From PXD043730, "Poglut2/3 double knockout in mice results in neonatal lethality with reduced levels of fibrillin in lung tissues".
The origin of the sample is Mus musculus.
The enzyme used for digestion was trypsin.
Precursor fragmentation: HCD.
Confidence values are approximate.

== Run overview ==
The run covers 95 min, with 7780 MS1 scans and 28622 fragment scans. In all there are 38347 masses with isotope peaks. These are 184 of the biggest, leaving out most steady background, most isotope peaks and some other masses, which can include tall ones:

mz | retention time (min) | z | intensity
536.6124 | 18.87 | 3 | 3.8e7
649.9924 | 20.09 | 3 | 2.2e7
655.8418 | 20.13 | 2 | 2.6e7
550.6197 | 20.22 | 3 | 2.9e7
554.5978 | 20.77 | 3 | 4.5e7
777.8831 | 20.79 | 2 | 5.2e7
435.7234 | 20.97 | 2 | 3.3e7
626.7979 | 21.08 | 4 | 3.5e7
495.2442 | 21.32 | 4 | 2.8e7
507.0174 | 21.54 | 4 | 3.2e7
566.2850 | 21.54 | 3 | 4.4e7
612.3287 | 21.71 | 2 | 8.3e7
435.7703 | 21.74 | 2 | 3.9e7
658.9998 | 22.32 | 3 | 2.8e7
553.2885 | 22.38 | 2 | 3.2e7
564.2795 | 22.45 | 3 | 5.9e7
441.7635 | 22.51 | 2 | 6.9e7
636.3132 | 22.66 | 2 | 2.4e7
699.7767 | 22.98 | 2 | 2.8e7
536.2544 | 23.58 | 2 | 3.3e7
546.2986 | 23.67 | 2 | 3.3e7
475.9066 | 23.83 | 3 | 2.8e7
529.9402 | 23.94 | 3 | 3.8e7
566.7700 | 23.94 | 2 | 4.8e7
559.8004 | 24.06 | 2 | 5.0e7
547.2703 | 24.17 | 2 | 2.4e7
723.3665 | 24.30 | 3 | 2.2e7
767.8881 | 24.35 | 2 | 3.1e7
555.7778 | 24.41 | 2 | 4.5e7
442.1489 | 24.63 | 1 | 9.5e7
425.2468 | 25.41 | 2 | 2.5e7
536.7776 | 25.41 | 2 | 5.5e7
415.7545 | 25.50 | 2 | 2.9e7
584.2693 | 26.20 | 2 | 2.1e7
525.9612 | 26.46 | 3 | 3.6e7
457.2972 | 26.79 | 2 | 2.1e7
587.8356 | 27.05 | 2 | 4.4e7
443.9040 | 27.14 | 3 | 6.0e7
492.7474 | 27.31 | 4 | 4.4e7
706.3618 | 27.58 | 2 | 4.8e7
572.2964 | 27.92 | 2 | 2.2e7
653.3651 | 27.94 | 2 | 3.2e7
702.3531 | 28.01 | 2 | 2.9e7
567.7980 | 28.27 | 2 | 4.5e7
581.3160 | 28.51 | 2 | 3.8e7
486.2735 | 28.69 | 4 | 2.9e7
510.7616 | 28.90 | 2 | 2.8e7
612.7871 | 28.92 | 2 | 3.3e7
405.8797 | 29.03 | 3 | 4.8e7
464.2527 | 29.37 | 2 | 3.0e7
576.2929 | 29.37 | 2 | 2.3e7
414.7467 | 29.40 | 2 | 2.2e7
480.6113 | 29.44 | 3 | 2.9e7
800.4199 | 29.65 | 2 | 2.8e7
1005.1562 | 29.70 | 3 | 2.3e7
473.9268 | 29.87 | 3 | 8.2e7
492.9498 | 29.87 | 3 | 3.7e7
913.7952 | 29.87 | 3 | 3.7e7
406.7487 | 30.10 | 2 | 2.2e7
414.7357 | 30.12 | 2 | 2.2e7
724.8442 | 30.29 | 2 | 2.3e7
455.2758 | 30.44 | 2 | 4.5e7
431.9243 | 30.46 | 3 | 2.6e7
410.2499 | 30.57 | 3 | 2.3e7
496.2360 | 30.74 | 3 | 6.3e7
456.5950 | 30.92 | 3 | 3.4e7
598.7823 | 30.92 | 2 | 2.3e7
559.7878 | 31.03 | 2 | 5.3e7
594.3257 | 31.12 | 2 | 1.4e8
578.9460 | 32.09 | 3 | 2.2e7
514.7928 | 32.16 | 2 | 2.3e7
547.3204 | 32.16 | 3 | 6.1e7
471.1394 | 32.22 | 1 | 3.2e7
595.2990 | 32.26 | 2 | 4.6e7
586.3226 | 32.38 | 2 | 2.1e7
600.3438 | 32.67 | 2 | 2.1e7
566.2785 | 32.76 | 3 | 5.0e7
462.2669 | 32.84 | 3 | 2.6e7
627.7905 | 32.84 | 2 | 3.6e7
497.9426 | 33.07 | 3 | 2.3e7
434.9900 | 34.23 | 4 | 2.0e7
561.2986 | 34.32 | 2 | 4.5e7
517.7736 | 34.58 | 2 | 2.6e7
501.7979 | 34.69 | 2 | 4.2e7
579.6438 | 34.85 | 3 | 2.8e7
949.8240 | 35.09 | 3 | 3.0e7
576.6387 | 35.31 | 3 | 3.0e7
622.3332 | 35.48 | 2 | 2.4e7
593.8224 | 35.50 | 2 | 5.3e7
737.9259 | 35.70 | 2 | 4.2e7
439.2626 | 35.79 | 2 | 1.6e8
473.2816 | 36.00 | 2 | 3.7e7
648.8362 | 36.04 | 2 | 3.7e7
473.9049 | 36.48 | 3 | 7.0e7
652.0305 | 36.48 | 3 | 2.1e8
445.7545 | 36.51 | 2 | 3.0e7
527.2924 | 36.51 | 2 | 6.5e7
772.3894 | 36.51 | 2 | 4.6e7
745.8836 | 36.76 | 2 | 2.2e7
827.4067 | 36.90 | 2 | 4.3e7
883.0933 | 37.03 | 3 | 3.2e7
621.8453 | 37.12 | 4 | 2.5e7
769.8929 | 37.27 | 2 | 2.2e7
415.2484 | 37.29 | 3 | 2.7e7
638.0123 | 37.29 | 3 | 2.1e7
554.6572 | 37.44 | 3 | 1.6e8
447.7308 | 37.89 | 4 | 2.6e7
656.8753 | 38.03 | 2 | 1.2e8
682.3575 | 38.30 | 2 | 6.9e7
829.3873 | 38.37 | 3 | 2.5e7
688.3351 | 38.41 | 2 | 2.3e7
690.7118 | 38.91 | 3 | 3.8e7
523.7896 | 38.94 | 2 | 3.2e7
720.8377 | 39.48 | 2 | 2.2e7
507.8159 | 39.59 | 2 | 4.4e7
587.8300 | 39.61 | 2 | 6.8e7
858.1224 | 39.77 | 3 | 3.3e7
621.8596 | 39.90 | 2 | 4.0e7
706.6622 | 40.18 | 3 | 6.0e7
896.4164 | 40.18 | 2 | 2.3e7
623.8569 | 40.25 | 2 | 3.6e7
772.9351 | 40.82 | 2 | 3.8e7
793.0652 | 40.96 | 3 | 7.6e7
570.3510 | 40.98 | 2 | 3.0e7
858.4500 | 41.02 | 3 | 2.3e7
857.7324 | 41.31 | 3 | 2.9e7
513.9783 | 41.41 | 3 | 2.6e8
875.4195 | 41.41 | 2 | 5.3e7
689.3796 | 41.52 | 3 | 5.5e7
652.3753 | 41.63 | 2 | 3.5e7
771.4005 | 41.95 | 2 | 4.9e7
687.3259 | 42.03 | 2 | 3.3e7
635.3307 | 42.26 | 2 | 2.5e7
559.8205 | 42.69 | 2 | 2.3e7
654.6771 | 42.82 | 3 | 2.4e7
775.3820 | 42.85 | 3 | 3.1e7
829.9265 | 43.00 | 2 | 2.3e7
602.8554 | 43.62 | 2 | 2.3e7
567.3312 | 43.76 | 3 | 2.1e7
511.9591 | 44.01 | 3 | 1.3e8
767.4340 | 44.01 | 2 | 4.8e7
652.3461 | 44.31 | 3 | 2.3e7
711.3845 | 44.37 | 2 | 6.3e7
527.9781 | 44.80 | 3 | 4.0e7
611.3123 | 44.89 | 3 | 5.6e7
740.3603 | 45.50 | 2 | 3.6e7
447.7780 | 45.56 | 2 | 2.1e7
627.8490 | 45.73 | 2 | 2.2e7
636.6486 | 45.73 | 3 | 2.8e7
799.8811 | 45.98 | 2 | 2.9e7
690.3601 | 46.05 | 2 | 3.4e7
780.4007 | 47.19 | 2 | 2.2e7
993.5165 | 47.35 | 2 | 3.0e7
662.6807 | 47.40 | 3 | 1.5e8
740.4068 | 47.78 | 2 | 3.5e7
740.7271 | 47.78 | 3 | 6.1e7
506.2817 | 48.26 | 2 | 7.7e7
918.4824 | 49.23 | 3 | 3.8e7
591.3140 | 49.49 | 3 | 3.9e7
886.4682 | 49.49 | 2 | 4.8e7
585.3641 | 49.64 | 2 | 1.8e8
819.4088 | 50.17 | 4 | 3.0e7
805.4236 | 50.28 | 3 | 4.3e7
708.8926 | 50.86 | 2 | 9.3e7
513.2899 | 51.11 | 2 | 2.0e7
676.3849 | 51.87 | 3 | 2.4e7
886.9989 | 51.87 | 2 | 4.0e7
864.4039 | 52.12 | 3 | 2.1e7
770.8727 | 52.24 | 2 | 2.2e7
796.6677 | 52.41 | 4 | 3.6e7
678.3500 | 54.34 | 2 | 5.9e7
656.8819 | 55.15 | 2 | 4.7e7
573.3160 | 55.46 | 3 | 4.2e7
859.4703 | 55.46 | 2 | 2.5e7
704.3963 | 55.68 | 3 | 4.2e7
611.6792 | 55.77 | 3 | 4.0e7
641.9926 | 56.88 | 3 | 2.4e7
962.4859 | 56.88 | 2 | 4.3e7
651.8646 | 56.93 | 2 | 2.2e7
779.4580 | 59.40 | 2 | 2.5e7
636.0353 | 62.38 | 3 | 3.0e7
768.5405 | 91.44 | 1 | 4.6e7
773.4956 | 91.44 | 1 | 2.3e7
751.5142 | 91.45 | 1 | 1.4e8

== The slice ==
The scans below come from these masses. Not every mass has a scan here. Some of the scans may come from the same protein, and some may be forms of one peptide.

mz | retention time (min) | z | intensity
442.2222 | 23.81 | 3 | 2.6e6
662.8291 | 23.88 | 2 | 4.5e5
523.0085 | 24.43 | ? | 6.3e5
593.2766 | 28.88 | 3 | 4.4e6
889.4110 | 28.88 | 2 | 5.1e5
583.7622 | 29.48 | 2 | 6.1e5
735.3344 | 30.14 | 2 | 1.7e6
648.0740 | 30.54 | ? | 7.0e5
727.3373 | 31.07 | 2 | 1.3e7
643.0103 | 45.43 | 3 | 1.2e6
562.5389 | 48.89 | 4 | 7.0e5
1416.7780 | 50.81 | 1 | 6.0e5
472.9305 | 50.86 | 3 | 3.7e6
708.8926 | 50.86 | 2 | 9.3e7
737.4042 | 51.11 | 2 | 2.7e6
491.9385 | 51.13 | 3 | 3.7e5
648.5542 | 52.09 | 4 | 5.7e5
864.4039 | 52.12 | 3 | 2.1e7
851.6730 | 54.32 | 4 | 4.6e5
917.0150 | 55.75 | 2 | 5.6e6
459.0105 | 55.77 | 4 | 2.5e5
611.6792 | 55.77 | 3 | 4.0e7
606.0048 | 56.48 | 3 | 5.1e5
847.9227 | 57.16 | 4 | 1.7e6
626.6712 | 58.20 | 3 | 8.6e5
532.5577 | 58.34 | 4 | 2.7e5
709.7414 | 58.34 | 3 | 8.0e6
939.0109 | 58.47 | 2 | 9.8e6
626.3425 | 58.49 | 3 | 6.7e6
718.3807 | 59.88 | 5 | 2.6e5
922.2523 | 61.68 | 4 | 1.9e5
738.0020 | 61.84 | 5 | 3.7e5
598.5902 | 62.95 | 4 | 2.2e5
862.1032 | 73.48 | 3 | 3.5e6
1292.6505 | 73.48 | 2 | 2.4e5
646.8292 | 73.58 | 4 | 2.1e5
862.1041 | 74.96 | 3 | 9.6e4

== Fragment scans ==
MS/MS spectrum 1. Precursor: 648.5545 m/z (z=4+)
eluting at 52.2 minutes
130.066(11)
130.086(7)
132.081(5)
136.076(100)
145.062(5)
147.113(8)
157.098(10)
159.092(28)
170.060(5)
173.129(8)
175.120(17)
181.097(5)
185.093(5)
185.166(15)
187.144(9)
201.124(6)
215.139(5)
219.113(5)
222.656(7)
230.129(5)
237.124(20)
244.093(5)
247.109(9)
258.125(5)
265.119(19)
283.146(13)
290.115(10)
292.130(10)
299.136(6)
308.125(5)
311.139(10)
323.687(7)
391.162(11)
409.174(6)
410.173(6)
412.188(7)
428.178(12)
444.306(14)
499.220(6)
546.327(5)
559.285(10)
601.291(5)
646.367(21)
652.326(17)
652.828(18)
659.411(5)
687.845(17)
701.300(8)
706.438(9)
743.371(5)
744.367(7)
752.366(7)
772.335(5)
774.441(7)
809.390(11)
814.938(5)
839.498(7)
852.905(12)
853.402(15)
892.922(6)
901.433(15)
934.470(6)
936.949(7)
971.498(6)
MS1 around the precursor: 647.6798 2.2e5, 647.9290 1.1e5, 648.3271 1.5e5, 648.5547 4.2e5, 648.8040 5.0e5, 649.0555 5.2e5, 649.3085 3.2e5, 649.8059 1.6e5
Peak labels: y1 +R (175.120), y3 +IR (444.306), y3^2 (222.656), y5 +SD (646.367), y5^2 (323.687), y9^2 (559.285), y10^2 +W (652.326), y11^2 +A (687.845), y12^2 +E (752.366), y13^2 +N (809.390), y14^2 +S (852.905), y15^2 +P (901.433), y15^3 (601.291), y16^2 +A (936.949), b2 +GS (145.062), b3 +Y (308.125), b4 +T (409.174), y6-17 (744.367), y8-17 (971.498), y15-17^2 (892.922), b3-18 (290.115), b4-18 (391.162), b6-18 (701.300), b7-18 (772.335), int PS-28 (157.098), int PS (185.093), int FA (219.113), int AW-28 (230.129), int YT-28 (237.124), int NE (244.093), int YT-18 (247.109), int AW (258.125), int YT (265.119), int YF-28 (283.146), int PSN (299.136), int YF (311.139), int TYF (412.188), int PSNE (428.178), int PSNEA (499.220), Y immonium (136.076), W immonium (159.092), y10^2 13C (652.828), y14^2 13C (853.402)
Top candidate: GSYTYFAPSNEAWENLDSDIRR - firm, 99%
Source protein: Periostin (Postn, Q62009)
Looks chimeric with: YQFQAWGEC[+57.0215]DLNTALK, 3+, precursor 648.64. Ions: y1 (147.113), b2 (292.130), y5 (546.327), y6 (659.411), y7 (774.441), y8 (934.470)

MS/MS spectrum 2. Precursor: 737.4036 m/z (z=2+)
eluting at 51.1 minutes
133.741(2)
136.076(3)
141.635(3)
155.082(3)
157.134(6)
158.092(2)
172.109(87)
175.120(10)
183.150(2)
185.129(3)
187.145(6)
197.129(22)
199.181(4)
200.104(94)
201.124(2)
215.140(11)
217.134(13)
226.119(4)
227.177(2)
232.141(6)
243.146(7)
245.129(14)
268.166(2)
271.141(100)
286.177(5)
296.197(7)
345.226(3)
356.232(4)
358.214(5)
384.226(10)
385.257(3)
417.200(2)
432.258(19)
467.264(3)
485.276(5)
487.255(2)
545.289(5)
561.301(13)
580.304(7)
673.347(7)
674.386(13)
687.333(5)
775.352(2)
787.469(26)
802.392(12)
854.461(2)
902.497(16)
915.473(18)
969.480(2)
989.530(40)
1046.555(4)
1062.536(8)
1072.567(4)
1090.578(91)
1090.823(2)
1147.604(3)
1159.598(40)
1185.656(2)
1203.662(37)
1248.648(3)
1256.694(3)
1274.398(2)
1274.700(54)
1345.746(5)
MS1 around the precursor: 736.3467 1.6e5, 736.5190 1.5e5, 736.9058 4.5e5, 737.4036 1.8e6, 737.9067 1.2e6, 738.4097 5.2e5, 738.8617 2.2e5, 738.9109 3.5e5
Peak labels: y1 +R (175.120), y2 +G (232.141), y3 +L (345.226), y4 +S (432.258), y5 +E (561.301), y6 +L (674.386), y7 +L (787.469), y8 +D (902.497), y9 +S (989.530), y10 +T (1090.578), y11 +I (1203.662), y12 +A (1274.700), y13 +A (1345.746), b2 +[+57.0215]-AA (200.104), b3 +A (271.141), b4 +I (384.226), b5 +T (485.276), b7 +SD (687.333), y1-17 (158.092), y10-18 (1072.567), y11-18 (1185.656), y12-18 (1256.694), b5-18 (467.264), a2 (172.109), a3 (243.146), a4 (356.232), int AI-28 (157.134), int AI (185.129), int IT-28 (187.145), int IT-18 (197.129), int LL-28 (199.181), int SL (201.124), int IT (215.140), int LL (227.177), int AIT-18 (268.166), int AIT (286.177), int ITSD (417.200)
Top candidate: [+57.0215]-AAAITSDLLESLGR - good, 85%
Source protein: Periostin (Postn, Q62009)

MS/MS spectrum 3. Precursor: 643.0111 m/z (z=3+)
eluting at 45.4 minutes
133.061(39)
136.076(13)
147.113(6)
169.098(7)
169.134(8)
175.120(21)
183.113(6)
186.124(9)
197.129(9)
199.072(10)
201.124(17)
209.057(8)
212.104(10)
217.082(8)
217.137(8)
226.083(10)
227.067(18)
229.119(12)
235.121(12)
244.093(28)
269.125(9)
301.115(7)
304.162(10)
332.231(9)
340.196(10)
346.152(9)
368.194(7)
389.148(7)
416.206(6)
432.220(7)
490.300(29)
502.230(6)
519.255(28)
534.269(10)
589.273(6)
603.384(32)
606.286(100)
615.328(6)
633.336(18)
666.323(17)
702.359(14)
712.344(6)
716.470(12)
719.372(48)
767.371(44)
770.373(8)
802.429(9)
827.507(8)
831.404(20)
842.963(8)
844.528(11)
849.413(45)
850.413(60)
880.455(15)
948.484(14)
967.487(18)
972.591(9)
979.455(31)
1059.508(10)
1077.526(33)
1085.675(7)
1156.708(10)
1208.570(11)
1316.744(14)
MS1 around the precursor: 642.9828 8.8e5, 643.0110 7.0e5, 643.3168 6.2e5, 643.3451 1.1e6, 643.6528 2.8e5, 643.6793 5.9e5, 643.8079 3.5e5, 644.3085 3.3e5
Peak labels: y1 +K (147.113), y2 +K[+57.0215] (332.231), y4 +GT (490.300), y5 +L (603.384), y6 +I (716.470), y7 +Q (844.528), y8 +Q (972.591), y9 +L (1085.675), y10 +A (1156.708), y11 +C[+57.0215] (1316.744), b2 +DQ (244.093), b3 +G (301.115), y7-17 (827.507), b2-18 (226.083), b2-17 (227.067)
Top candidate: DQGPNVC[+57.0215]ALQQILGTK[+57.0215]K - good, 85%; else DQGPNVC[+57.0215]ALQQILGTKK[+57.0215] - speculative, 5%
The doubt is over which residue is modified.
Source protein: Periostin (Postn, Q62009)

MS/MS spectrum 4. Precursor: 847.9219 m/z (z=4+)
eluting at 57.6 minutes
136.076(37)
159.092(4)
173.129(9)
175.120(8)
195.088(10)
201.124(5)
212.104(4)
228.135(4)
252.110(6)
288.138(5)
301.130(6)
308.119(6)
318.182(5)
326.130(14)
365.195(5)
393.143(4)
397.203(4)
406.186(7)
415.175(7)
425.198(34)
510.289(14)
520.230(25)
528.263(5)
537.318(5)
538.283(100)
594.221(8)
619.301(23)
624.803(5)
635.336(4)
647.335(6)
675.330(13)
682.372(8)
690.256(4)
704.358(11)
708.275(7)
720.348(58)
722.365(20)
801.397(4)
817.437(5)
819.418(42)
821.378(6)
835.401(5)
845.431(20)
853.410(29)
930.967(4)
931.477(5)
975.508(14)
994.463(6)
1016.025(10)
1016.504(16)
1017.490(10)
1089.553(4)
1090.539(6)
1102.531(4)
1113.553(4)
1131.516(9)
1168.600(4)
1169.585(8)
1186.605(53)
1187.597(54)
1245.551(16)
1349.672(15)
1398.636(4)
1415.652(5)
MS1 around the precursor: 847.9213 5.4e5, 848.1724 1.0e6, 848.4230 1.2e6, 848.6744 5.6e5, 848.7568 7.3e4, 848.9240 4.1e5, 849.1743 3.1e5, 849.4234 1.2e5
Peak labels: y1 +R (175.120), y3 +C[+57.0215]A (406.186), y4 +N (520.230), y5 +V (619.301), y6 +T (720.348), y7 +V (819.418), y9 +GV (975.508), y10 +N (1089.553), y11 +P (1186.605), y12 +Y (1349.672), y16^2 (930.967), y18^2 +GL (1016.025), b2 +HG (195.088), b3 +M (326.130), b4 +V (425.198), b5 +I (538.283), b6 +P (635.336), b7 +S (722.365), b8 +M (853.410), b11 +YN[+0.9840]N (1245.551), b13 +LG (1415.652), y4-17^2 (252.110), y11-18 (1168.600), y11-17 (1169.585), b3-18 (308.119), b7-18 (704.358), b8-18 (835.401), b13-17 (1398.636), a4 (397.203), a5 (510.289), int VT-28 (173.129), int VT (201.124), int PN (212.104), int NL (228.135), int GMV (288.138), int HY (301.130), int GLF (318.182), int INH (365.195), int YN[+0.9840]N (393.143), int NHY (415.175), int INHY (528.263), Y immonium (136.076), y16^2 13C (931.477)
Top candidate: HGMVIPSMYN[+0.9840]NLGLFINHYPNGVVTVNC[+57.0215]AR - fair, 75%; else HGMVIPSMYNN[+0.9840]LGLFINHYPNGVVTVNC[+57.0215]AR - speculative, 20%
The doubt is over which residue is modified.
Source protein: Periostin (Postn, Q62009)

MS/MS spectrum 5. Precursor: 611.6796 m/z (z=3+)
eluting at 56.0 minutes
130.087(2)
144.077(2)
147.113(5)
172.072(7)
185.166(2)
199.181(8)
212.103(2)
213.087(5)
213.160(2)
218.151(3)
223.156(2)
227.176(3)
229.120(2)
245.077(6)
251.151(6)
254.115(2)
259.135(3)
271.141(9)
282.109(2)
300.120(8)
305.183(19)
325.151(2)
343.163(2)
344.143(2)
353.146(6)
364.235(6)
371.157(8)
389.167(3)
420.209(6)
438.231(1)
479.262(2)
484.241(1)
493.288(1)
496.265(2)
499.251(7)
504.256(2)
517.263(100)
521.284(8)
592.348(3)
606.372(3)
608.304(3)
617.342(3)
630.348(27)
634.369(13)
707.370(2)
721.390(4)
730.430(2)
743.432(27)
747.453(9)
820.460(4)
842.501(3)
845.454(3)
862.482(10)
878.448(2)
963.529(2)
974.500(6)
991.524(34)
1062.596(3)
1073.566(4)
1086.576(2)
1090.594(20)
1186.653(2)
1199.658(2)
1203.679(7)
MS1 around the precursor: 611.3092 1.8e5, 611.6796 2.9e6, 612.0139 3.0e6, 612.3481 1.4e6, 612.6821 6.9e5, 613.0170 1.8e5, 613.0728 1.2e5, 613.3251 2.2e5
Peak labels: y1 +K (147.113), y2 +A (218.151), y3 +S (305.183), y4 +D (420.209), y5 +P (517.263), y5^2 (259.135), y6 +I (630.348), y7 +L (743.432), y8 +V (842.501), y10 +DE (1086.576), y11 +I (1199.658), b2 +NG (172.072), b3 +V (271.141), b5 +IH (521.284), b6 +L (634.369), b7 +I (747.453), b8 +D (862.482), b9 +E (991.524), b9^2 (496.265), b10 +V (1090.594), b11 +L (1203.679), y1-17 (130.087), y5-18 (499.251), b3-17 (254.115), b5-17 (504.256), b6-17 (617.342), b7-17 (730.430), b8-17 (845.454), b9-17 (974.500), b10-17 (1073.566), b11-17 (1186.653), a2 (144.077), a5 (493.288), a6 (606.372), a9 (963.529), a10 (1062.596), int VI-28 (185.166), int LI-28 (199.181), int PD (213.087), int VI (213.160), int IH-28 (223.156), int LI (227.176), int ID (229.120), int DE (245.077), int IH (251.151), int PDS-18 (282.109), int PDS (300.120), int IHL (364.235), int PDSA (371.157), int HLID (479.262)
Top candidate: NGVIHLIDEVLIPDSAK - firm, 99%
Source protein: Periostin (Postn, Q62009)

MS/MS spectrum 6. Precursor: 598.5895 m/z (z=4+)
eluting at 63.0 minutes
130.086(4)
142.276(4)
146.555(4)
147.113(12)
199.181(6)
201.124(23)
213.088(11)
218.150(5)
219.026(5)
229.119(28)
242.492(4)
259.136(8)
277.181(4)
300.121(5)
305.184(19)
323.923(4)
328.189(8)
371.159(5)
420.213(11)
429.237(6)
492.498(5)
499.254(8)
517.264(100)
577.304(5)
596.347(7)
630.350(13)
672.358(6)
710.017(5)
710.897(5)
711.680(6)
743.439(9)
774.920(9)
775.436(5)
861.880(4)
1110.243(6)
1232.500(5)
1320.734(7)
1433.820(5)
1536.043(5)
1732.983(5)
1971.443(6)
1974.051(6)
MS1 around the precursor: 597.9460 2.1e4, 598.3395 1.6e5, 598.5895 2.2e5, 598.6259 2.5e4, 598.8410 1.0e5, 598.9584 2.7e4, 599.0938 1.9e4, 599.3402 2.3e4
Peak labels: y1 +K (147.113), y2 +A (218.150), y3 +S (305.184), y4 +D (420.213), y5 +P (517.264), y5^2 (259.136), y6 +I (630.350), y7 +L (743.439), b2 +DI (229.119), b3 +V (328.189), b4 +T (429.237), b6 +KN[+0.9840] (672.358), b11^2 (596.347), b14^2 +IDE (774.920), y1-17 (130.086), y5-18 (499.254), a2 (201.124), int PD (213.088), int PDS (300.121), int PDSA (371.159)
Top candidate: DIVTKN[+0.9840]GVIHLIDEVLIPDSAK picked at isotope +1 - good, 90%
Source protein: Periostin (Postn, Q62009)

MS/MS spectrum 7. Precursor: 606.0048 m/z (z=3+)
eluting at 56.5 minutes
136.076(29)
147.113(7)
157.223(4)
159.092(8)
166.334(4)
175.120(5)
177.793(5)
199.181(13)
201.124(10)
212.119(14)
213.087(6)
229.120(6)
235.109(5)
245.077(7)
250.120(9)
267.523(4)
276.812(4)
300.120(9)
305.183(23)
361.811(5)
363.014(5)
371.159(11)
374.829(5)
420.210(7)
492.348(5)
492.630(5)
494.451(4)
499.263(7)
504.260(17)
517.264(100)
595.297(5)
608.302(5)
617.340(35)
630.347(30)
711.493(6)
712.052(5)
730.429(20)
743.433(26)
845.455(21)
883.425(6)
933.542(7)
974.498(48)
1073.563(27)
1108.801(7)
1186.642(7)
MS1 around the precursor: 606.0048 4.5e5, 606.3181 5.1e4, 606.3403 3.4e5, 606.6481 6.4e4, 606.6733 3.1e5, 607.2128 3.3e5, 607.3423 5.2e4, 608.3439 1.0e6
Relative to scan 5, this peptide measures about 17.02 Da lighter. The peaks in common include scan 5's y1, y3, y4, y5, y6 and y7. Moved by the same mass: that scan's b5 to 504.260, b6 to 617.340, b7 to 730.429, b8 to 845.455, b9 to 974.498.
Peak labels: y1 +K (147.113), y3 +SA (305.183), y4 +D (420.210), y5 +P (517.264), y6 +I (630.347), y7 +L (743.433), b5 (504.260), b6 +L (617.340), b7 +I (730.429), b8 +D (845.455), b9 +E (974.498), b10 +V (1073.563), b11 +L (1186.642), y2-17 (201.124), int PD (213.087), int ID (229.120), int DE (245.077), int PDS (300.120), int PDSA (371.159)
Top candidate: N[-17.0265]GVIHLIDEVLIPDSAK - fair, 70%
Source protein: Periostin (Postn, Q62009), if the peptide is right

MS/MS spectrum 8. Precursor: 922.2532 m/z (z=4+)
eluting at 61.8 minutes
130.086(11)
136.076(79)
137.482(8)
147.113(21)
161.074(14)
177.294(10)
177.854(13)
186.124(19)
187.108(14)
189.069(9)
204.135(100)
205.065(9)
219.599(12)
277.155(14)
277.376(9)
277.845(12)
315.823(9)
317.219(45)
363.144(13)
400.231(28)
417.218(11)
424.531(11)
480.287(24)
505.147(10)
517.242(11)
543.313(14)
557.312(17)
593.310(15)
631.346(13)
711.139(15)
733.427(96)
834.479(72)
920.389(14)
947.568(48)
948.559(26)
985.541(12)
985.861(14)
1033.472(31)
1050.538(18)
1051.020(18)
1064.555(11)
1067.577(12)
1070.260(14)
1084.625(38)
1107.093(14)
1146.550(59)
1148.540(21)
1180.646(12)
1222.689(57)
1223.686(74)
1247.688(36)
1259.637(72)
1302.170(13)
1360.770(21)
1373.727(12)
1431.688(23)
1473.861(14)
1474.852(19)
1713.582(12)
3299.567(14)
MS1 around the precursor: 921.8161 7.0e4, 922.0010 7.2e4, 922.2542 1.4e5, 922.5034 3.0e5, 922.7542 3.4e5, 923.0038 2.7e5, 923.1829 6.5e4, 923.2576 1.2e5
Peak labels: y1 +K (147.113), y2 +G (204.135), y3 +I (317.219), y4 +Y (480.287), y7 +PGV (733.427), y8 +T (834.479), y9 +L (947.568), y10 +H (1084.625), y11 +Y (1247.688), y12 +L (1360.770), y13 +I (1473.861), b2 +GM (189.069), b8 (920.389), b9 +L (1033.472), b9^2 (517.242), b10 +L (1146.550), b11 +I (1259.637), b13 +GD (1431.688), b19^2 (1050.538), b20^2 +I (1107.093), b32^3 (1180.646), y1-17 (130.086), y2-18 (186.124), y2-17 (187.108), y10-17 (1067.577), a2 (161.074), int LY (277.155), int PGVY (417.218), Y immonium (136.076), y13 13C (1474.852)
Top candidate: GMTSEERELLIGDKNALQNIILYHLTPGVYIGK - firm, 99%
Source protein: Periostin (Postn, Q62009)

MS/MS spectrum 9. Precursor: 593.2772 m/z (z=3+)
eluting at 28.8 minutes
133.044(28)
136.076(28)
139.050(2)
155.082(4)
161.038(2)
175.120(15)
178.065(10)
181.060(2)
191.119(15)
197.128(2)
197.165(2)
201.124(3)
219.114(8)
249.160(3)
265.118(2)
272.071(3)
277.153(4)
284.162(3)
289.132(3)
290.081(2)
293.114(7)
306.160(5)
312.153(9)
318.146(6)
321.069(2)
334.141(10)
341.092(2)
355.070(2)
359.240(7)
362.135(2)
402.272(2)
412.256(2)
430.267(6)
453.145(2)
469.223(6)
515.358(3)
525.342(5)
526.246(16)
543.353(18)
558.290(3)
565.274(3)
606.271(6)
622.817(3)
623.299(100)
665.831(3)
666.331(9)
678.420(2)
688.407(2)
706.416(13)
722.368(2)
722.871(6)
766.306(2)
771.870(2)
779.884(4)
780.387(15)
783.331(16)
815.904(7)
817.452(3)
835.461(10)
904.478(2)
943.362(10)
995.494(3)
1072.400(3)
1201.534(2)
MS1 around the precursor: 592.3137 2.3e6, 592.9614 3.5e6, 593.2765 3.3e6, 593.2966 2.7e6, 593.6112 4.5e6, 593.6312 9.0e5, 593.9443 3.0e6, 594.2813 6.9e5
Peak labels: y1 +R (175.120), y2 +M (306.160), y3 +Y (469.223), y4 +G (526.246), y5 +P (623.299), y5^2 (312.153), y6 +C[+57.0215] (783.331), y7 +C[+57.0215] (943.362), y8 +E (1072.400), b4 (430.267), b5 +L (543.353), b6 +Y (706.416), b7 +E (835.461), b8 +C[+57.0215] (995.494), y2-17 (289.132), y5-17 (606.271), y6-17 (766.306), b4-18 (412.256), b5-18 (525.342), b6-18 (688.407), b7-18 (817.452), a4 (402.272), a5 (515.358), a6 (678.420), int PG (155.082), int TV (201.124), int LY-28 (249.160), int YE-28 (265.118), int EC[+57.0215]-18 (272.071), int LY (277.153), int EC[+57.0215] (290.081), int YE (293.114), int PGY (318.146), int C[+57.0215]C[+57.0215] (321.069), int YEC[+57.0215] (453.145), C(cam) immonium (133.044), Y immonium (136.076)
Top candidate: KTTVLYEC[+57.0215]C[+57.0215]PGYMR - firm, 99%
Source protein: Periostin (Postn, Q62009)

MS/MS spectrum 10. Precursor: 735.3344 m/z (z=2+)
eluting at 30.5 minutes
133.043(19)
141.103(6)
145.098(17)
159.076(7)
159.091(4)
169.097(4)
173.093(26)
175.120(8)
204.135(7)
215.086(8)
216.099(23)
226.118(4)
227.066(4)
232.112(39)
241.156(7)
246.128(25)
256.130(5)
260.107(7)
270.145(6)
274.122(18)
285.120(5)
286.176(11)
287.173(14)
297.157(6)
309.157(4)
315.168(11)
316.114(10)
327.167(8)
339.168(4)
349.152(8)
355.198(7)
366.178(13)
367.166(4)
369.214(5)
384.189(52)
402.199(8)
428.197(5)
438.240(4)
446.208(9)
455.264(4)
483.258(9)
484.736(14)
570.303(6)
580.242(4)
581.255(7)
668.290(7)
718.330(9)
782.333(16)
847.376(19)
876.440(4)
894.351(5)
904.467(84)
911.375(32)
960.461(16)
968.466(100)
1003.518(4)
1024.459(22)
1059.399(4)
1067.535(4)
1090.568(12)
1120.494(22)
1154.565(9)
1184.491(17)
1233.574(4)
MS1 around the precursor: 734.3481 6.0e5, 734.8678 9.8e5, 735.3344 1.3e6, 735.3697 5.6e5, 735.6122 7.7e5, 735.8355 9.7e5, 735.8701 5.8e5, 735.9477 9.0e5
Peak labels: y1 +R (175.120), y4 +C[+57.0215]M[+15.9949]V (581.255), y5 +S (668.290), y6 +N (782.333), y7 +E (911.375), y8 +I (1024.459), y9 +C[+57.0215] (1184.491), b2 +TA (173.093), b3 +I (286.176), b4 +C[+57.0215] (446.208), y6-64 (718.330), y7-64 (847.376), y7-17 (894.351), y8-64 (960.461), y9-64 (1120.494), y10-64 (1233.574), b4-18 (428.197), a2 (145.098), C(cam) immonium (133.043)
Top candidate: TAIC[+57.0215]IENSC[+57.0215]M[+15.9949]VR - firm, 99%
Source protein: Periostin (Postn, Q62009)

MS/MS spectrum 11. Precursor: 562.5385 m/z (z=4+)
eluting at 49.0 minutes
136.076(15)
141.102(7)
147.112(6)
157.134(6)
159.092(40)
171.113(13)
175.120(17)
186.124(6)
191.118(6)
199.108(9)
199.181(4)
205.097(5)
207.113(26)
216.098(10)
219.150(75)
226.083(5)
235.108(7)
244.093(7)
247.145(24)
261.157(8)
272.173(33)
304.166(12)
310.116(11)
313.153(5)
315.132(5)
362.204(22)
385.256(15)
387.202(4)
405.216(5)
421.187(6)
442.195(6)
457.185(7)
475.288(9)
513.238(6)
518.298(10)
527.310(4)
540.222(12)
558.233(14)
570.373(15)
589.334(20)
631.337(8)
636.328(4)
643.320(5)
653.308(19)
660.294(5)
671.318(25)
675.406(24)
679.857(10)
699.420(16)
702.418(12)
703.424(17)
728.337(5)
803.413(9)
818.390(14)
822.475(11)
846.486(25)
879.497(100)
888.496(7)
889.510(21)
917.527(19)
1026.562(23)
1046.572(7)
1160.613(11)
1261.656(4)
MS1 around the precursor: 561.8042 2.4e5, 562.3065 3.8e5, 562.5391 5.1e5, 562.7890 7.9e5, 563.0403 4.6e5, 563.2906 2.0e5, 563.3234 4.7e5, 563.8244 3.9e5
Peak labels: y1 +R (175.120), y2 +P (272.173), y3 +L (385.256), y4 +K[+57.0215] (570.373), y5 +E (699.420), y6 +F (846.486), y7 +A (917.527), y8 +E (1046.572), y9 +N (1160.613), y10 +T (1261.656), y10^2 (631.337), y11^2 +P (679.857), b3 +DGH (310.116), b4 +F (457.185), b5 +T (558.233), b6 +L (671.318), b7 +F (818.390), b5-18 (540.222), b6-18 (653.308), a6 (643.320), int PTN (313.153), int NEA (315.132), int PTNE (442.195)
Top candidate: DGHFTLFAPTNEAFEK[+57.0215]LPR - fair, 75%
Source protein: Periostin (Postn, Q62009), if the peptide is right

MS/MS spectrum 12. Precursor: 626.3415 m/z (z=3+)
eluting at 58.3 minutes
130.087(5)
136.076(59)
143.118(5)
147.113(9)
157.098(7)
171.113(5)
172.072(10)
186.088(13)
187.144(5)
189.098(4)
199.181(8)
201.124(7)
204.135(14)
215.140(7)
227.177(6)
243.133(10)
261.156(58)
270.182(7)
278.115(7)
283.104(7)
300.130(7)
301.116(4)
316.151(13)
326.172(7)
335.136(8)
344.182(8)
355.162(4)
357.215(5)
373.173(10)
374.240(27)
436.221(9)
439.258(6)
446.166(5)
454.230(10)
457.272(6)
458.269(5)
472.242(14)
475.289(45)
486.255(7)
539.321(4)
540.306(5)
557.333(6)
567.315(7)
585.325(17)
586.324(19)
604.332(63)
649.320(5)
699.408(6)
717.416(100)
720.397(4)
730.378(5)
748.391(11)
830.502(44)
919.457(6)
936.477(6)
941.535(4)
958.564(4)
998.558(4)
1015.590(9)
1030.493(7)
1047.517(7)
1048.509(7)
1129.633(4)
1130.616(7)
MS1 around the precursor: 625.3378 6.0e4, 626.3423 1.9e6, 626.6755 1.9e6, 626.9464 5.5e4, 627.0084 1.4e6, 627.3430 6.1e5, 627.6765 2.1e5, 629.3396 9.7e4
Peak labels: y1 +K (147.113), y2 +G (204.135), y3 +G (261.156), y4 +I (374.240), y5 +T (475.289), y6 +E (604.332), y7 +L (717.416), y8 +I (830.502), y9 +Q (958.564), y10 +G (1015.590), y11 +N (1129.633), b2 +VG (157.098), b3 +L (270.182), b4 +S (357.215), b5 +D (472.242), b6 +L (585.325), b7 +Y (748.391), b9 +NG (919.457), b10 +Q (1047.517), y1-17 (130.087), y6-18 (586.324), y7-18 (699.408), y9-17 (941.535), y10-17 (998.558), b5-18 (454.230), b6-18 (567.315), b7-18 (730.378), b10-17 (1030.493), a6 (557.333), a7 (720.397), int GL-28 (143.118), int GL (171.113), int NG (172.072), int GQ (186.088), int TI-28 (187.144), int IL-28 (199.181), int LS (201.124), int TI (215.140), int IL (227.177), int LE (243.133), int YN (278.115), int NGQ (300.130), int LSD (316.151), int LET-18 (326.172), int YNG (335.136), int LET (344.182), int GLSD (373.173), Y immonium (136.076)
Top candidate: VGLSDLYNGQILETIGGK - firm, 99%
Source protein: Periostin (Postn, Q62009)

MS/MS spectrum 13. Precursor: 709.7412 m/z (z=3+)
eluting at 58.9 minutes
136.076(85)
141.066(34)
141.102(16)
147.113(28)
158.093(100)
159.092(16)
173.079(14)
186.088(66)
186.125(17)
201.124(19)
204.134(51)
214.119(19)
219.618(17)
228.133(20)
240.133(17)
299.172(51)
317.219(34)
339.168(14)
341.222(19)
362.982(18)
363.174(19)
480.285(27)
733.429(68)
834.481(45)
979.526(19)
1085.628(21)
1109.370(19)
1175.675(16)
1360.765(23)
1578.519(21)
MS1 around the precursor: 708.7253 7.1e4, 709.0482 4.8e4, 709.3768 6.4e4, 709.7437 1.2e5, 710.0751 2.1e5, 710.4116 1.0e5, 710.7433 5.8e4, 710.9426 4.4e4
Relative to scan 8, this peptide measures about 1558.78 Da lighter. Recurring here: scan 8's y1, y2, y3, y4, y7, y8 and y12.
Peak labels: y1 +K (147.113), y2 +G (204.134), y3 +I (317.219), y4 +Y (480.285), y7 +PGV (733.429), y8 +T (834.481), y12 (1360.765), b2 +NA (186.088), b3 +L (299.172), y2-18 (186.125), a2 (158.093), int NI (228.133), Y immonium (136.076)
Top candidate: NALQNIILYHLTPGVYIGK - firm, 99%
Source protein: Periostin (Postn, Q62009)

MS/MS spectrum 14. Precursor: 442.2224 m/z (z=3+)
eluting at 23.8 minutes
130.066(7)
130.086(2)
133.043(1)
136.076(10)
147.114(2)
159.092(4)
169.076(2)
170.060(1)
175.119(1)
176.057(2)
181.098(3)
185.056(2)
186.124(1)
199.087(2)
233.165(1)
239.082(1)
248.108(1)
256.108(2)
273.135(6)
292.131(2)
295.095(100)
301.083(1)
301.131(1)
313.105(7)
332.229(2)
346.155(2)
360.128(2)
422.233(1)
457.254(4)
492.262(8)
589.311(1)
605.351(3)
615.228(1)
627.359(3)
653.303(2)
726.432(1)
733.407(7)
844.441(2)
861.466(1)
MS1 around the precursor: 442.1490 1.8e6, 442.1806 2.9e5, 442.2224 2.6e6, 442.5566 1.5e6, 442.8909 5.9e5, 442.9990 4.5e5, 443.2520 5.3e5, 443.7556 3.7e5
Peak labels: y1 +K (147.114), y3 +GK (332.229), y4 +C[+57.0215] (492.262), y5 +I (605.351), y7 +GA (733.407), y8 +Q (861.466), b2 +NW (301.131), y1-17 (130.086), y8-17 (844.441), a2 (273.135), int C[+57.0215]GK (346.155), C(cam) immonium (133.043), Y immonium (136.076), W immonium (159.092)
Top candidate: NWYQGAIC[+57.0215]GKK - firm, 99%
Source protein: Periostin (Postn, Q62009)

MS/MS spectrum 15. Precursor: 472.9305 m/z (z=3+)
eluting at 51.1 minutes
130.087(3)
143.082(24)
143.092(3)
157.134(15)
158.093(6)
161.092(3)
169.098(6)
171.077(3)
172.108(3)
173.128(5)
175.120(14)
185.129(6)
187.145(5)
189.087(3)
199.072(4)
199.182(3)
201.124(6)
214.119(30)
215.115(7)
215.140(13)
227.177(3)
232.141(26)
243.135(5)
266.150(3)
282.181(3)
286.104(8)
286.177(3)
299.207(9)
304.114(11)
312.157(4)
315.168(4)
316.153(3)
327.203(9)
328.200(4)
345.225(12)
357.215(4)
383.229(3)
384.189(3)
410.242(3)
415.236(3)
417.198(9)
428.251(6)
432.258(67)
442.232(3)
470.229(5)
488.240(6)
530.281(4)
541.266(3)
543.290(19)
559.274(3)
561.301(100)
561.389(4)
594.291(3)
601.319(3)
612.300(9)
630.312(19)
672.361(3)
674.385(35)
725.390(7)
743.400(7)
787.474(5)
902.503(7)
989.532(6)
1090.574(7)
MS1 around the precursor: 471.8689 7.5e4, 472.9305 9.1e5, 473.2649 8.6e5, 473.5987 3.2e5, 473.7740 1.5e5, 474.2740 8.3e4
Relative to scan 2, this peptide measures about 57.02 Da lighter. Recurring here: that scan's y3, y4, y5, y6, y7, y8, y9 and y10. Moved by the same mass: that scan's b2 to 143.082, b3 to 214.119, b4 to 327.203, b5 to 428.251, b7 to 630.312.
Peak labels: y1 +R (175.120), y2 +G (232.141), y3 +L (345.225), y4 +S (432.258), y5 +E (561.301), y6 +L (674.385), y7 +L (787.474), y8 +D (902.503), y9 +S (989.532), y10 +T (1090.574), b2 +AA (143.082), b3 +A (214.119), b4 +I (327.203), b5 +T (428.251), b7 +SD (630.312), b8 +L (743.400), y1-17 (158.093), y2-17 (215.115), y3-17 (328.200), y4-17 (415.236), y5-18 (543.290), b5-18 (410.242), b7-18 (612.300), b8-18 (725.390), a4 (299.207), int AI-28 (157.134), int TS-28 (161.092), int TS-18 (171.077), int SL-28 (173.128), int AI (185.129), int IT-28 (187.145), int TS (189.087), int LL-28 (199.182), int SL (201.124), int IT (215.140), int LL (227.177), int LE (243.135), int TSD-18 (286.104), int AIT (286.177), int TSD (304.114), int SDL (316.153), int AAIT (357.215), int ITSD (417.198)
Top candidate: AAAITSDLLESLGR - firm, 99%
Source protein: Periostin (Postn, Q62009)

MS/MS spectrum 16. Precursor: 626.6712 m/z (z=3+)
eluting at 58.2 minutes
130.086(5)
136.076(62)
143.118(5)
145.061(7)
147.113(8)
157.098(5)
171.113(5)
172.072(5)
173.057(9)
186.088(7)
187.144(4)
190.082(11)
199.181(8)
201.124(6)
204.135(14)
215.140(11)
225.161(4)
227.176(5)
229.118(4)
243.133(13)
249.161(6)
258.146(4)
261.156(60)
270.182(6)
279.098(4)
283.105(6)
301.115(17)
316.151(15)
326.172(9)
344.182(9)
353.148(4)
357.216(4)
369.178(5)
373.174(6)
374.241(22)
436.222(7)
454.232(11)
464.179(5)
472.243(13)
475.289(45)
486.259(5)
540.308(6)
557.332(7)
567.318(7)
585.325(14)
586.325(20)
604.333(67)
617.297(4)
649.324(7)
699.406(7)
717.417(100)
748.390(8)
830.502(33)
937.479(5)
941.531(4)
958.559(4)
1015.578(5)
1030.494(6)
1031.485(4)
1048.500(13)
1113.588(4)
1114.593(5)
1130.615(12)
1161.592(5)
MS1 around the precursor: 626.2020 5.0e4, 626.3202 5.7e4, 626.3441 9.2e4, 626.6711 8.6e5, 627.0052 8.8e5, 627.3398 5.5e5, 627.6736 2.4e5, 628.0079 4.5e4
Compared with scan 12, the neutral mass is about 0.99 Da heavier. The peaks in common include that scan's y3, y4, y5, y6, y7, y8, y9 and y10. Shifted by that mass: scan 12's b10 to 1048.500, y11 to 1130.615.
Peak labels: y1 +K (147.113), y2 +G (204.135), y3 +G (261.156), y4 +I (374.241), y5 +T (475.289), y6 +E (604.333), y7 +L (717.417), y8 +I (830.502), y9 +Q (958.559), y10 +G (1015.578), y11 +N[+0.9840] (1130.615), b2 +VG (157.098), b3 +L (270.182), b4 +S (357.216), b5 +D (472.243), b6 +L (585.325), b7 +Y (748.390), b10 +N[+0.9840]GQ (1048.500), b11 +I (1161.592), y1-17 (130.086), y6-18 (586.325), y7-18 (699.406), y9-17 (941.531), y11-17 (1113.588), b5-18 (454.232), b6-18 (567.318), b10-18 (1030.494), a6 (557.332), int GL-28 (143.118), int N[+0.9840]G-28 (145.061), int GL (171.113), int N[+0.9840]G (173.057), int GQ (186.088), int TI-28 (187.144), int IL-28 (199.181), int LS (201.124), int TI (215.140), int IL (227.176), int DL (229.118), int LE (243.133), int GLS (258.146), int YN[+0.9840] (279.098), int N[+0.9840]GQ (301.115), int LSD (316.151), int LET-18 (326.172), int LET (344.182), int GLSD (373.174), int YN[+0.9840]GQ (464.179), Y immonium (136.076), y11-17 13C (1114.593)
Top candidate: VGLSDLYN[+0.9840]GQILETIGGK - firm, 98%
Source protein: Periostin (Postn, Q62009)

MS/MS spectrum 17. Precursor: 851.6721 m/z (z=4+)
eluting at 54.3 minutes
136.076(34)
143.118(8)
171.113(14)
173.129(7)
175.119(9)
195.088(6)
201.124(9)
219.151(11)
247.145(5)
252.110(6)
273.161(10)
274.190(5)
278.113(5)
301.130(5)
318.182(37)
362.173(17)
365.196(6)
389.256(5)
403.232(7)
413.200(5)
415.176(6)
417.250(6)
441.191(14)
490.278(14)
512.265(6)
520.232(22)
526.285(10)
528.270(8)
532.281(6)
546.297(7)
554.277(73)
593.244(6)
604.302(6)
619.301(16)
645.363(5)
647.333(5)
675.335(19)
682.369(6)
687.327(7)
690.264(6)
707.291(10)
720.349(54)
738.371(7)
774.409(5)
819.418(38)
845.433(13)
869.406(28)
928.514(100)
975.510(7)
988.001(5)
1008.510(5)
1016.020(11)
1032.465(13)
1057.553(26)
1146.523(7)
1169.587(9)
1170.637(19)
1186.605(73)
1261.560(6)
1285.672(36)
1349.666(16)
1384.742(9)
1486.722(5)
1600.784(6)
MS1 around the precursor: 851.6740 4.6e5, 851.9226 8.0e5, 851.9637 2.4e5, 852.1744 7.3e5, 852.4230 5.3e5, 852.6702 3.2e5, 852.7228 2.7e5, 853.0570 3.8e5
Peak labels: y1 +R (175.119), y4 +NC[+57.0215]A (520.232), y5 +V (619.301), y6 +T (720.349), y7 +V (819.418), y9 +GV (975.510), y11 +PN (1186.605), y12 +Y (1349.666), y12^2 (675.335), y13 +H (1486.722), y14 +N (1600.784), y18^2 (1016.020), b2 +HG (195.088), b4 +M[+15.9949]V (441.191), b5 +I (554.277), b7 +PS (738.371), b8 +M (869.406), b9 +Y (1032.465), b10 +N (1146.523), b12^2 +NL (687.327), y11-17 (1169.587), b5-64 (490.278), a4 (413.200), a5 (526.285), int VT-28 (173.129), int VT (201.124), int NH (252.110), int YN (278.113), int HY (301.130), int INH (365.196), int NHY (415.176), int FINH (512.265), int PSMYN (593.244), Y immonium (136.076)
Top candidate: HGM[+15.9949]VIPSMYNNLGLFINHYPNGVVTVNC[+57.0215]AR - firm, 99%
Source protein: Periostin (Postn, Q62009)
Looks chimeric with: AVFVDLEPTVIDEVR, 2+, precursor 851.46. Ions: b2 (171.113), y2 (274.190), b3 (318.182), y3 (403.232), b4 (417.250), b5 (532.281), b6 (645.363), b7 (774.409), y8 (928.514), y9 (1057.553), y10 (1170.637), y11 (1285.672), y12 (1384.742)

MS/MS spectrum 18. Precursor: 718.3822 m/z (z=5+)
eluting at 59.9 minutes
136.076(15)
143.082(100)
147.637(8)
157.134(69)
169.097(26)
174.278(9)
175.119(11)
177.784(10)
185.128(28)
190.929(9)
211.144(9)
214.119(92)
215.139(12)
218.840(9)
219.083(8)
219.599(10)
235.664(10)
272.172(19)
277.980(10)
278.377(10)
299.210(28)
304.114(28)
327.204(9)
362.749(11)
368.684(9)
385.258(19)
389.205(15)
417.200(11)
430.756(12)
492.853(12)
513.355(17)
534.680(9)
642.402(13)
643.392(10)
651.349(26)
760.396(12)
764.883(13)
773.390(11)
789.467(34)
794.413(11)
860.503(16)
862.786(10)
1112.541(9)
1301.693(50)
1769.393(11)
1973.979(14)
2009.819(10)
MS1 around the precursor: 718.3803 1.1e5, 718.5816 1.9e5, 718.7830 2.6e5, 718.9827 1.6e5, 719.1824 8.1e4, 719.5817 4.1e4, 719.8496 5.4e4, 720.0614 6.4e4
Against scan 15, the neutral mass is about 2171.10 Da heavier. Shared peaks include scan 15's b2, b3, b4 and y1.
Peak labels: y1 +R (175.119), y2 +P (272.172), y3 +L (385.258), y4 +K (513.355), y5 +E (642.402), y6 +F (789.467), y7 +A (860.503), y7^2 (430.756), y11 (1301.693), y11^2 (651.349), y13^2 +FA (760.396), b2 +AA (143.082), b3 +A (214.119), b4 +I (327.204), a4 (299.210), int AI-28 (157.134), int AP (169.097), int AI (185.128), int LP (211.144), int IT (215.139), int TSD (304.114), int ITSD (417.200)
Top candidate: AAAITSDLLESLGRDGHFTLFAPTNEAFEKLPR - good, 90%
Source protein: Periostin (Postn, Q62009)

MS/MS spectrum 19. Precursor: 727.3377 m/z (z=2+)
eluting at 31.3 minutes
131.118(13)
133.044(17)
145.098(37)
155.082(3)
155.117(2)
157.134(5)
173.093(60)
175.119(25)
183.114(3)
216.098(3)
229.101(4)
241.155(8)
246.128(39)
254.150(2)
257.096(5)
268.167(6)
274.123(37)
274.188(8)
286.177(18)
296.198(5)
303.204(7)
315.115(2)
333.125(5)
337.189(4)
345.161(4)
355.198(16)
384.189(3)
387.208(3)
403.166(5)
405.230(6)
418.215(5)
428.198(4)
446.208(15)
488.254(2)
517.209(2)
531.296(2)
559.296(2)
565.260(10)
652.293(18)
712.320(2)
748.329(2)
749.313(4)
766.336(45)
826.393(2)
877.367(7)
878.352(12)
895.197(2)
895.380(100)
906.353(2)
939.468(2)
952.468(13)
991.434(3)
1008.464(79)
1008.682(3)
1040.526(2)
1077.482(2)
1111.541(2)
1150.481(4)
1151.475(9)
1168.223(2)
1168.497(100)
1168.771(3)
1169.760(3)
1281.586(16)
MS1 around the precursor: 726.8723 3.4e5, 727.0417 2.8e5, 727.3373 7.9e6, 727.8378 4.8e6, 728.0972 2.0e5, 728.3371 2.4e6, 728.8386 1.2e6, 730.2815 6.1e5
Compared with scan 10, the neutral mass is about 15.99 Da lighter. The peaks in common include that scan's b2, b3, b4 and y1. Moved by the same mass: that scan's y4 to 565.260, y5 to 652.293, y6 to 766.336, y7 to 895.380, y8 to 1008.464.
Peak labels: y1 +R (175.119), y2 +V (274.188), y3 +M (405.230), y4 +C[+57.0215] (565.260), y5 +S (652.293), y6 +N (766.336), y7 +E (895.380), y8 +I (1008.464), y9 +C[+57.0215] (1168.497), y10 +I (1281.586), b2 +TA (173.093), b3 +I (286.177), b4 +C[+57.0215] (446.208), b5 +I (559.296), y6-18 (748.329), y6-17 (749.313), y7-18 (877.367), y7-17 (878.352), y8-17 (991.434), y9-18 (1150.481), y9-17 (1151.475), b2-18 (155.082), b3-18 (268.167), b4-18 (428.198), a2 (145.098), a4 (418.215), a5 (531.296), int IC[+57.0215]-28 (246.128), int IC[+57.0215] (274.123), int AIC[+57.0215] (345.161), int IC[+57.0215]I (387.208), int C[+57.0215]IE (403.166), int C[+57.0215]IEN (517.209), C(cam) immonium (133.044)
Top candidate: TAIC[+57.0215]IENSC[+57.0215]MVR - firm, 99%
Source protein: Periostin (Postn, Q62009)

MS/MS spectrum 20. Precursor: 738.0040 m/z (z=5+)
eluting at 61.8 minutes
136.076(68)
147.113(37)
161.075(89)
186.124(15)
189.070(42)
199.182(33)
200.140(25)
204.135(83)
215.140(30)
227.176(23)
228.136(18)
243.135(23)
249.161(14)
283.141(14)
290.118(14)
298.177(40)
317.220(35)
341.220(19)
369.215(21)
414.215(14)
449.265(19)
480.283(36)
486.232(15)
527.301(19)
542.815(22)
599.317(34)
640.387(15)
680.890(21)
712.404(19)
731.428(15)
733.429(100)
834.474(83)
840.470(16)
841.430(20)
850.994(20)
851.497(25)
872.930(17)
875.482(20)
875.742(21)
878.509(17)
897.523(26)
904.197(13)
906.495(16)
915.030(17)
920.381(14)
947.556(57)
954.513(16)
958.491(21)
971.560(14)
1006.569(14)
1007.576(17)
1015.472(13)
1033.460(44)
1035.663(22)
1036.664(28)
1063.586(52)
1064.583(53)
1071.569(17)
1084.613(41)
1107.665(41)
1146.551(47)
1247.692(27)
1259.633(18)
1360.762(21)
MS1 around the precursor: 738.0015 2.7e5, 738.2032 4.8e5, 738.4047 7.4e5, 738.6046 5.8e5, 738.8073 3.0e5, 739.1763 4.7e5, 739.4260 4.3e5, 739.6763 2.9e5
Same neutral mass as scan 8, in a different charge state and at about the same time. Recurring here: scan 8's y3, y4, y7, y8, y9, y10, y11 and y12.
Peak labels: y1 +K (147.113), y2 +G (204.135), y3 +I (317.220), y4 +Y (480.283), y7 +PGV (733.429), y8 +T (834.474), y9 +L (947.556), y10 +H (1084.613), y10^2 (542.815), y11 +Y (1247.692), y12 +L (1360.762), y12^2 (680.890), y15^2 +NII (850.994), y16^2 +Q (915.030), y17^2 +L (971.560), b2 +GM (189.070), b3 +T (290.118), b8 (920.381), b9 +L (1033.460), b10 +L (1146.551), b11 +I (1259.633), b16^2 (872.930), y2-18 (186.124), a2 (161.075), int LL-28 (199.182), int NI-28 (200.140), int LT (215.140), int LL (227.176), int NI (228.136), int EL (243.135), int NII (341.220), int LTPG (369.215), int LYH (414.215), int ILYH (527.301), Y immonium (136.076), y15^2 13C (851.497)
Top candidate: GMTSEERELLIGDKNALQNIILYHLTPGVYIGK - firm, 99%
Source protein: Periostin (Postn, Q62009)

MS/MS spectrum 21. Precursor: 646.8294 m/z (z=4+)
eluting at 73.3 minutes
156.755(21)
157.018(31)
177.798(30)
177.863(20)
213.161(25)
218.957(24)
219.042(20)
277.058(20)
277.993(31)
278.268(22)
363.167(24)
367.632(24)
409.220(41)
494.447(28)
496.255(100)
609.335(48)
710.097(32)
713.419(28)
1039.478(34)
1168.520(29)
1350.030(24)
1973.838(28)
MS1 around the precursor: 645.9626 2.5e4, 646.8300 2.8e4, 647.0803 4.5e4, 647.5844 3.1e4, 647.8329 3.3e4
Peak labels: y3 +SFR (409.220), y4 +S (496.255), y5 +L (609.335), y9 (1039.478), y10 +E (1168.520), b2 +VL (213.161), b7 (713.419)
Top candidate: VLTQIGTSIQDFLEAEDDLSSFR - good, 90%
Source protein: Periostin (Postn, Q62009)

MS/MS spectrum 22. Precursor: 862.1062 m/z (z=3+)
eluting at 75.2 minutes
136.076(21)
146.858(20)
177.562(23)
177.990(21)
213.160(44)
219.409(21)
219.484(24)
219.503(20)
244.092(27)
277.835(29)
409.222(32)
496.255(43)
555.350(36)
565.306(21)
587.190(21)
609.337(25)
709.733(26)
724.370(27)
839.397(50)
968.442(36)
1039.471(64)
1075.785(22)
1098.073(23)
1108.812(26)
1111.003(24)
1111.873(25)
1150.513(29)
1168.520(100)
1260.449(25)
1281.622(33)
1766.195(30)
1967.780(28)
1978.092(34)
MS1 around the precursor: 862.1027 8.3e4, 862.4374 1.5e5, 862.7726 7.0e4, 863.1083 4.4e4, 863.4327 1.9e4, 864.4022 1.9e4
Same neutral mass as scan 21, in a different charge state, but 2 min later. Recurring here: that scan's b2, y3, y4, y5, y9 and y10.
Peak labels: y3 +SFR (409.222), y4 +S (496.255), y5 +L (609.337), y6 +D (724.370), y7 +D (839.397), y8 +E (968.442), y9 +A (1039.471), y10 +E (1168.520), y11 +L (1281.622), b2 +VL (213.160), b5 +TQI (555.350), y10-18 (1150.513), int QD (244.092)
Top candidate: VLTQIGTSIQDFLEAEDDLSSFR - good, 90%
Source protein: Periostin (Postn, Q62009)

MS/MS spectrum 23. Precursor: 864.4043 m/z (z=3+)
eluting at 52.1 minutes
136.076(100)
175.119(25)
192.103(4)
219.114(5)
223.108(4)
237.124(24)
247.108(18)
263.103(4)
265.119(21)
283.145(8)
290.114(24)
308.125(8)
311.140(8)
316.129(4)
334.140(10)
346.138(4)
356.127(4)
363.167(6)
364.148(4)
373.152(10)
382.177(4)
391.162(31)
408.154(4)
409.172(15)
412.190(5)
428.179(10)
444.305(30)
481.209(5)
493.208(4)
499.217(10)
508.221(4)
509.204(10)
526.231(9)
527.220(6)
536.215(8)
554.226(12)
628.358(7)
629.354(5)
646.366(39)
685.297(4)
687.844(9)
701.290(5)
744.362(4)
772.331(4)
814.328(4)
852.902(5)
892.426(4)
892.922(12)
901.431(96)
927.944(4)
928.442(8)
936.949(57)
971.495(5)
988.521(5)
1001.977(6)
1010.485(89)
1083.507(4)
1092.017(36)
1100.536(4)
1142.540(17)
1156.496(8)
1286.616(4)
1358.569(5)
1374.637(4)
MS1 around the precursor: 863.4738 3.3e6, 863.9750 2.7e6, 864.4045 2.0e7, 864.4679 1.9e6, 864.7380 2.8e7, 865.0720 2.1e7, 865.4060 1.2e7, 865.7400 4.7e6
The same neutral mass as scan 1, at another charge and at about the same time. The peaks in common include that scan's b4, y1, y3, y5, y11^2, y14^2, y15^2 and y16^2.
Peak labels: y1 +R (175.119), y3 +IR (444.305), y5 +SD (646.366), y8 +NLD (988.521), y11^2 +AWE (687.844), y14^2 +SNE (852.902), y15^2 +P (901.431), y16^2 +A (936.949), y17^2 +F (1010.485), y18^2 +Y (1092.017), y19^2 +T (1142.540), b3 +GSY (308.125), b4 +T (409.172), y5-18 (628.358), y6-17 (744.362), y8-17 (971.495), y9-17 (1100.536), y10-17 (1286.616), y15-18^2 (892.426), y15-17^2 (892.922), y16-18^2 (927.944), y16-17^2 (928.442), y17-17^2 (1001.977), y18-17^2 (1083.507), b3-18 (290.114), b4-18 (391.162), b5-18 (554.226), b6-18 (701.290), b7-18 (772.331), int FA (219.114), int YT-28 (237.124), int YT-18 (247.108), int YT (265.119), int YF-28 (283.145), int YF (311.140), int WE (316.129), int YFA (382.177), int TYF (412.190), int PSNE (428.179), int PSNEA (499.217), int PSNEAW (685.297), Y immonium (136.076)
Top candidate: GSYTYFAPSNEAWENLDSDIRR - firm, 99%
Source protein: Periostin (Postn, Q62009)

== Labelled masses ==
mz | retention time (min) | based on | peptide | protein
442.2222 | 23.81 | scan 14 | NWYQGAIC[+57.0215]GKK | Postn
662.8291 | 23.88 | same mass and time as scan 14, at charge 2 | NWYQGAIC[+57.0215]GKK | Postn
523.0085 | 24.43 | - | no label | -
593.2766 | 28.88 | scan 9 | KTTVLYEC[+57.0215]C[+57.0215]PGYMR | Postn
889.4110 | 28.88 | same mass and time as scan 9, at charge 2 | KTTVLYEC[+57.0215]C[+57.0215]PGYMR | Postn
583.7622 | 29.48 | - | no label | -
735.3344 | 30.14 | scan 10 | TAIC[+57.0215]IENSC[+57.0215]M[+15.9949]VR | Postn
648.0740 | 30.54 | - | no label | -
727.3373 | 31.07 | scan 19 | TAIC[+57.0215]IENSC[+57.0215]MVR | Postn
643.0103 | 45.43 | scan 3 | DQGPNVC[+57.0215]ALQQILGTK[+57.0215]K (site uncertain) | Postn
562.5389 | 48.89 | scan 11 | DGHFTLFAPTNEAFEK[+57.0215]LPR (uncertain) | Postn, if the peptide is right
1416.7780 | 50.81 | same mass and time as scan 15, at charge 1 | AAAITSDLLESLGR | Postn
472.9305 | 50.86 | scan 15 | AAAITSDLLESLGR | Postn
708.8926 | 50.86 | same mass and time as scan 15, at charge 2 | AAAITSDLLESLGR | Postn
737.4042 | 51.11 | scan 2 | [+57.0215]-AAAITSDLLESLGR | Postn
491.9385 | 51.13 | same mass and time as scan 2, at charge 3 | [+57.0215]-AAAITSDLLESLGR | Postn
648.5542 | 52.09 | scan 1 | GSYTYFAPSNEAWENLDSDIRR | Postn
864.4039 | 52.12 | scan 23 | GSYTYFAPSNEAWENLDSDIRR | Postn
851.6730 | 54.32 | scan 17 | HGM[+15.9949]VIPSMYNNLGLFINHYPNGVVTVNC[+57.0215]AR | Postn
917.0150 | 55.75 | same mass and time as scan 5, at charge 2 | NGVIHLIDEVLIPDSAK | Postn
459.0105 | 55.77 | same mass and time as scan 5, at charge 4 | NGVIHLIDEVLIPDSAK | Postn
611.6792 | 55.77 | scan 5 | NGVIHLIDEVLIPDSAK | Postn
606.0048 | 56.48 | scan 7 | N[-17.0265]GVIHLIDEVLIPDSAK (uncertain) | Postn, if the peptide is right
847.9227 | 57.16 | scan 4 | HGMVIPSMYN[+0.9840]NLGLFINHYPNGVVTVNC[+57.0215]AR (site uncertain) | Postn
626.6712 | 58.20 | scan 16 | VGLSDLYN[+0.9840]GQILETIGGK | Postn
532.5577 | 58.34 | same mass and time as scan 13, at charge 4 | NALQNIILYHLTPGVYIGK | Postn
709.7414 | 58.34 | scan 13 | NALQNIILYHLTPGVYIGK | Postn
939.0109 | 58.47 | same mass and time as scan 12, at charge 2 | VGLSDLYNGQILETIGGK | Postn
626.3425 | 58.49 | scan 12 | VGLSDLYNGQILETIGGK | Postn
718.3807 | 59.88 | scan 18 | AAAITSDLLESLGRDGHFTLFAPTNEAFEKLPR | Postn
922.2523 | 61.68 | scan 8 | GMTSEERELLIGDKNALQNIILYHLTPGVYIGK | Postn
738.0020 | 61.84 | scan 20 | GMTSEERELLIGDKNALQNIILYHLTPGVYIGK | Postn
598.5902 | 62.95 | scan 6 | DIVTKN[+0.9840]GVIHLIDEVLIPDSAK picked at isotope +1 | Postn
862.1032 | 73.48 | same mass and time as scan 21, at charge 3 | VLTQIGTSIQDFLEAEDDLSSFR | Postn
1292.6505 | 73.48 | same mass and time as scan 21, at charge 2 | VLTQIGTSIQDFLEAEDDLSSFR | Postn
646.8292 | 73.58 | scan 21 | VLTQIGTSIQDFLEAEDDLSSFR | Postn
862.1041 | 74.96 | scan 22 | VLTQIGTSIQDFLEAEDDLSSFR | Postn

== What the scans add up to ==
- Scans 1, 2, 3, 4, 5, 6, 8, 9, 10, 12, 13, 14, 15, 16, 17, 18, 19, 20, 21, 22 and 23: 14 peptides of Periostin (Postn, Q62009). These scans cover residues 40-56, 64-87, 132-153, 183-212, 231-286, 352-373, 440-457, 466-477 and 545-577 of its 838 residues. Scans 7 and 11 may belong here too.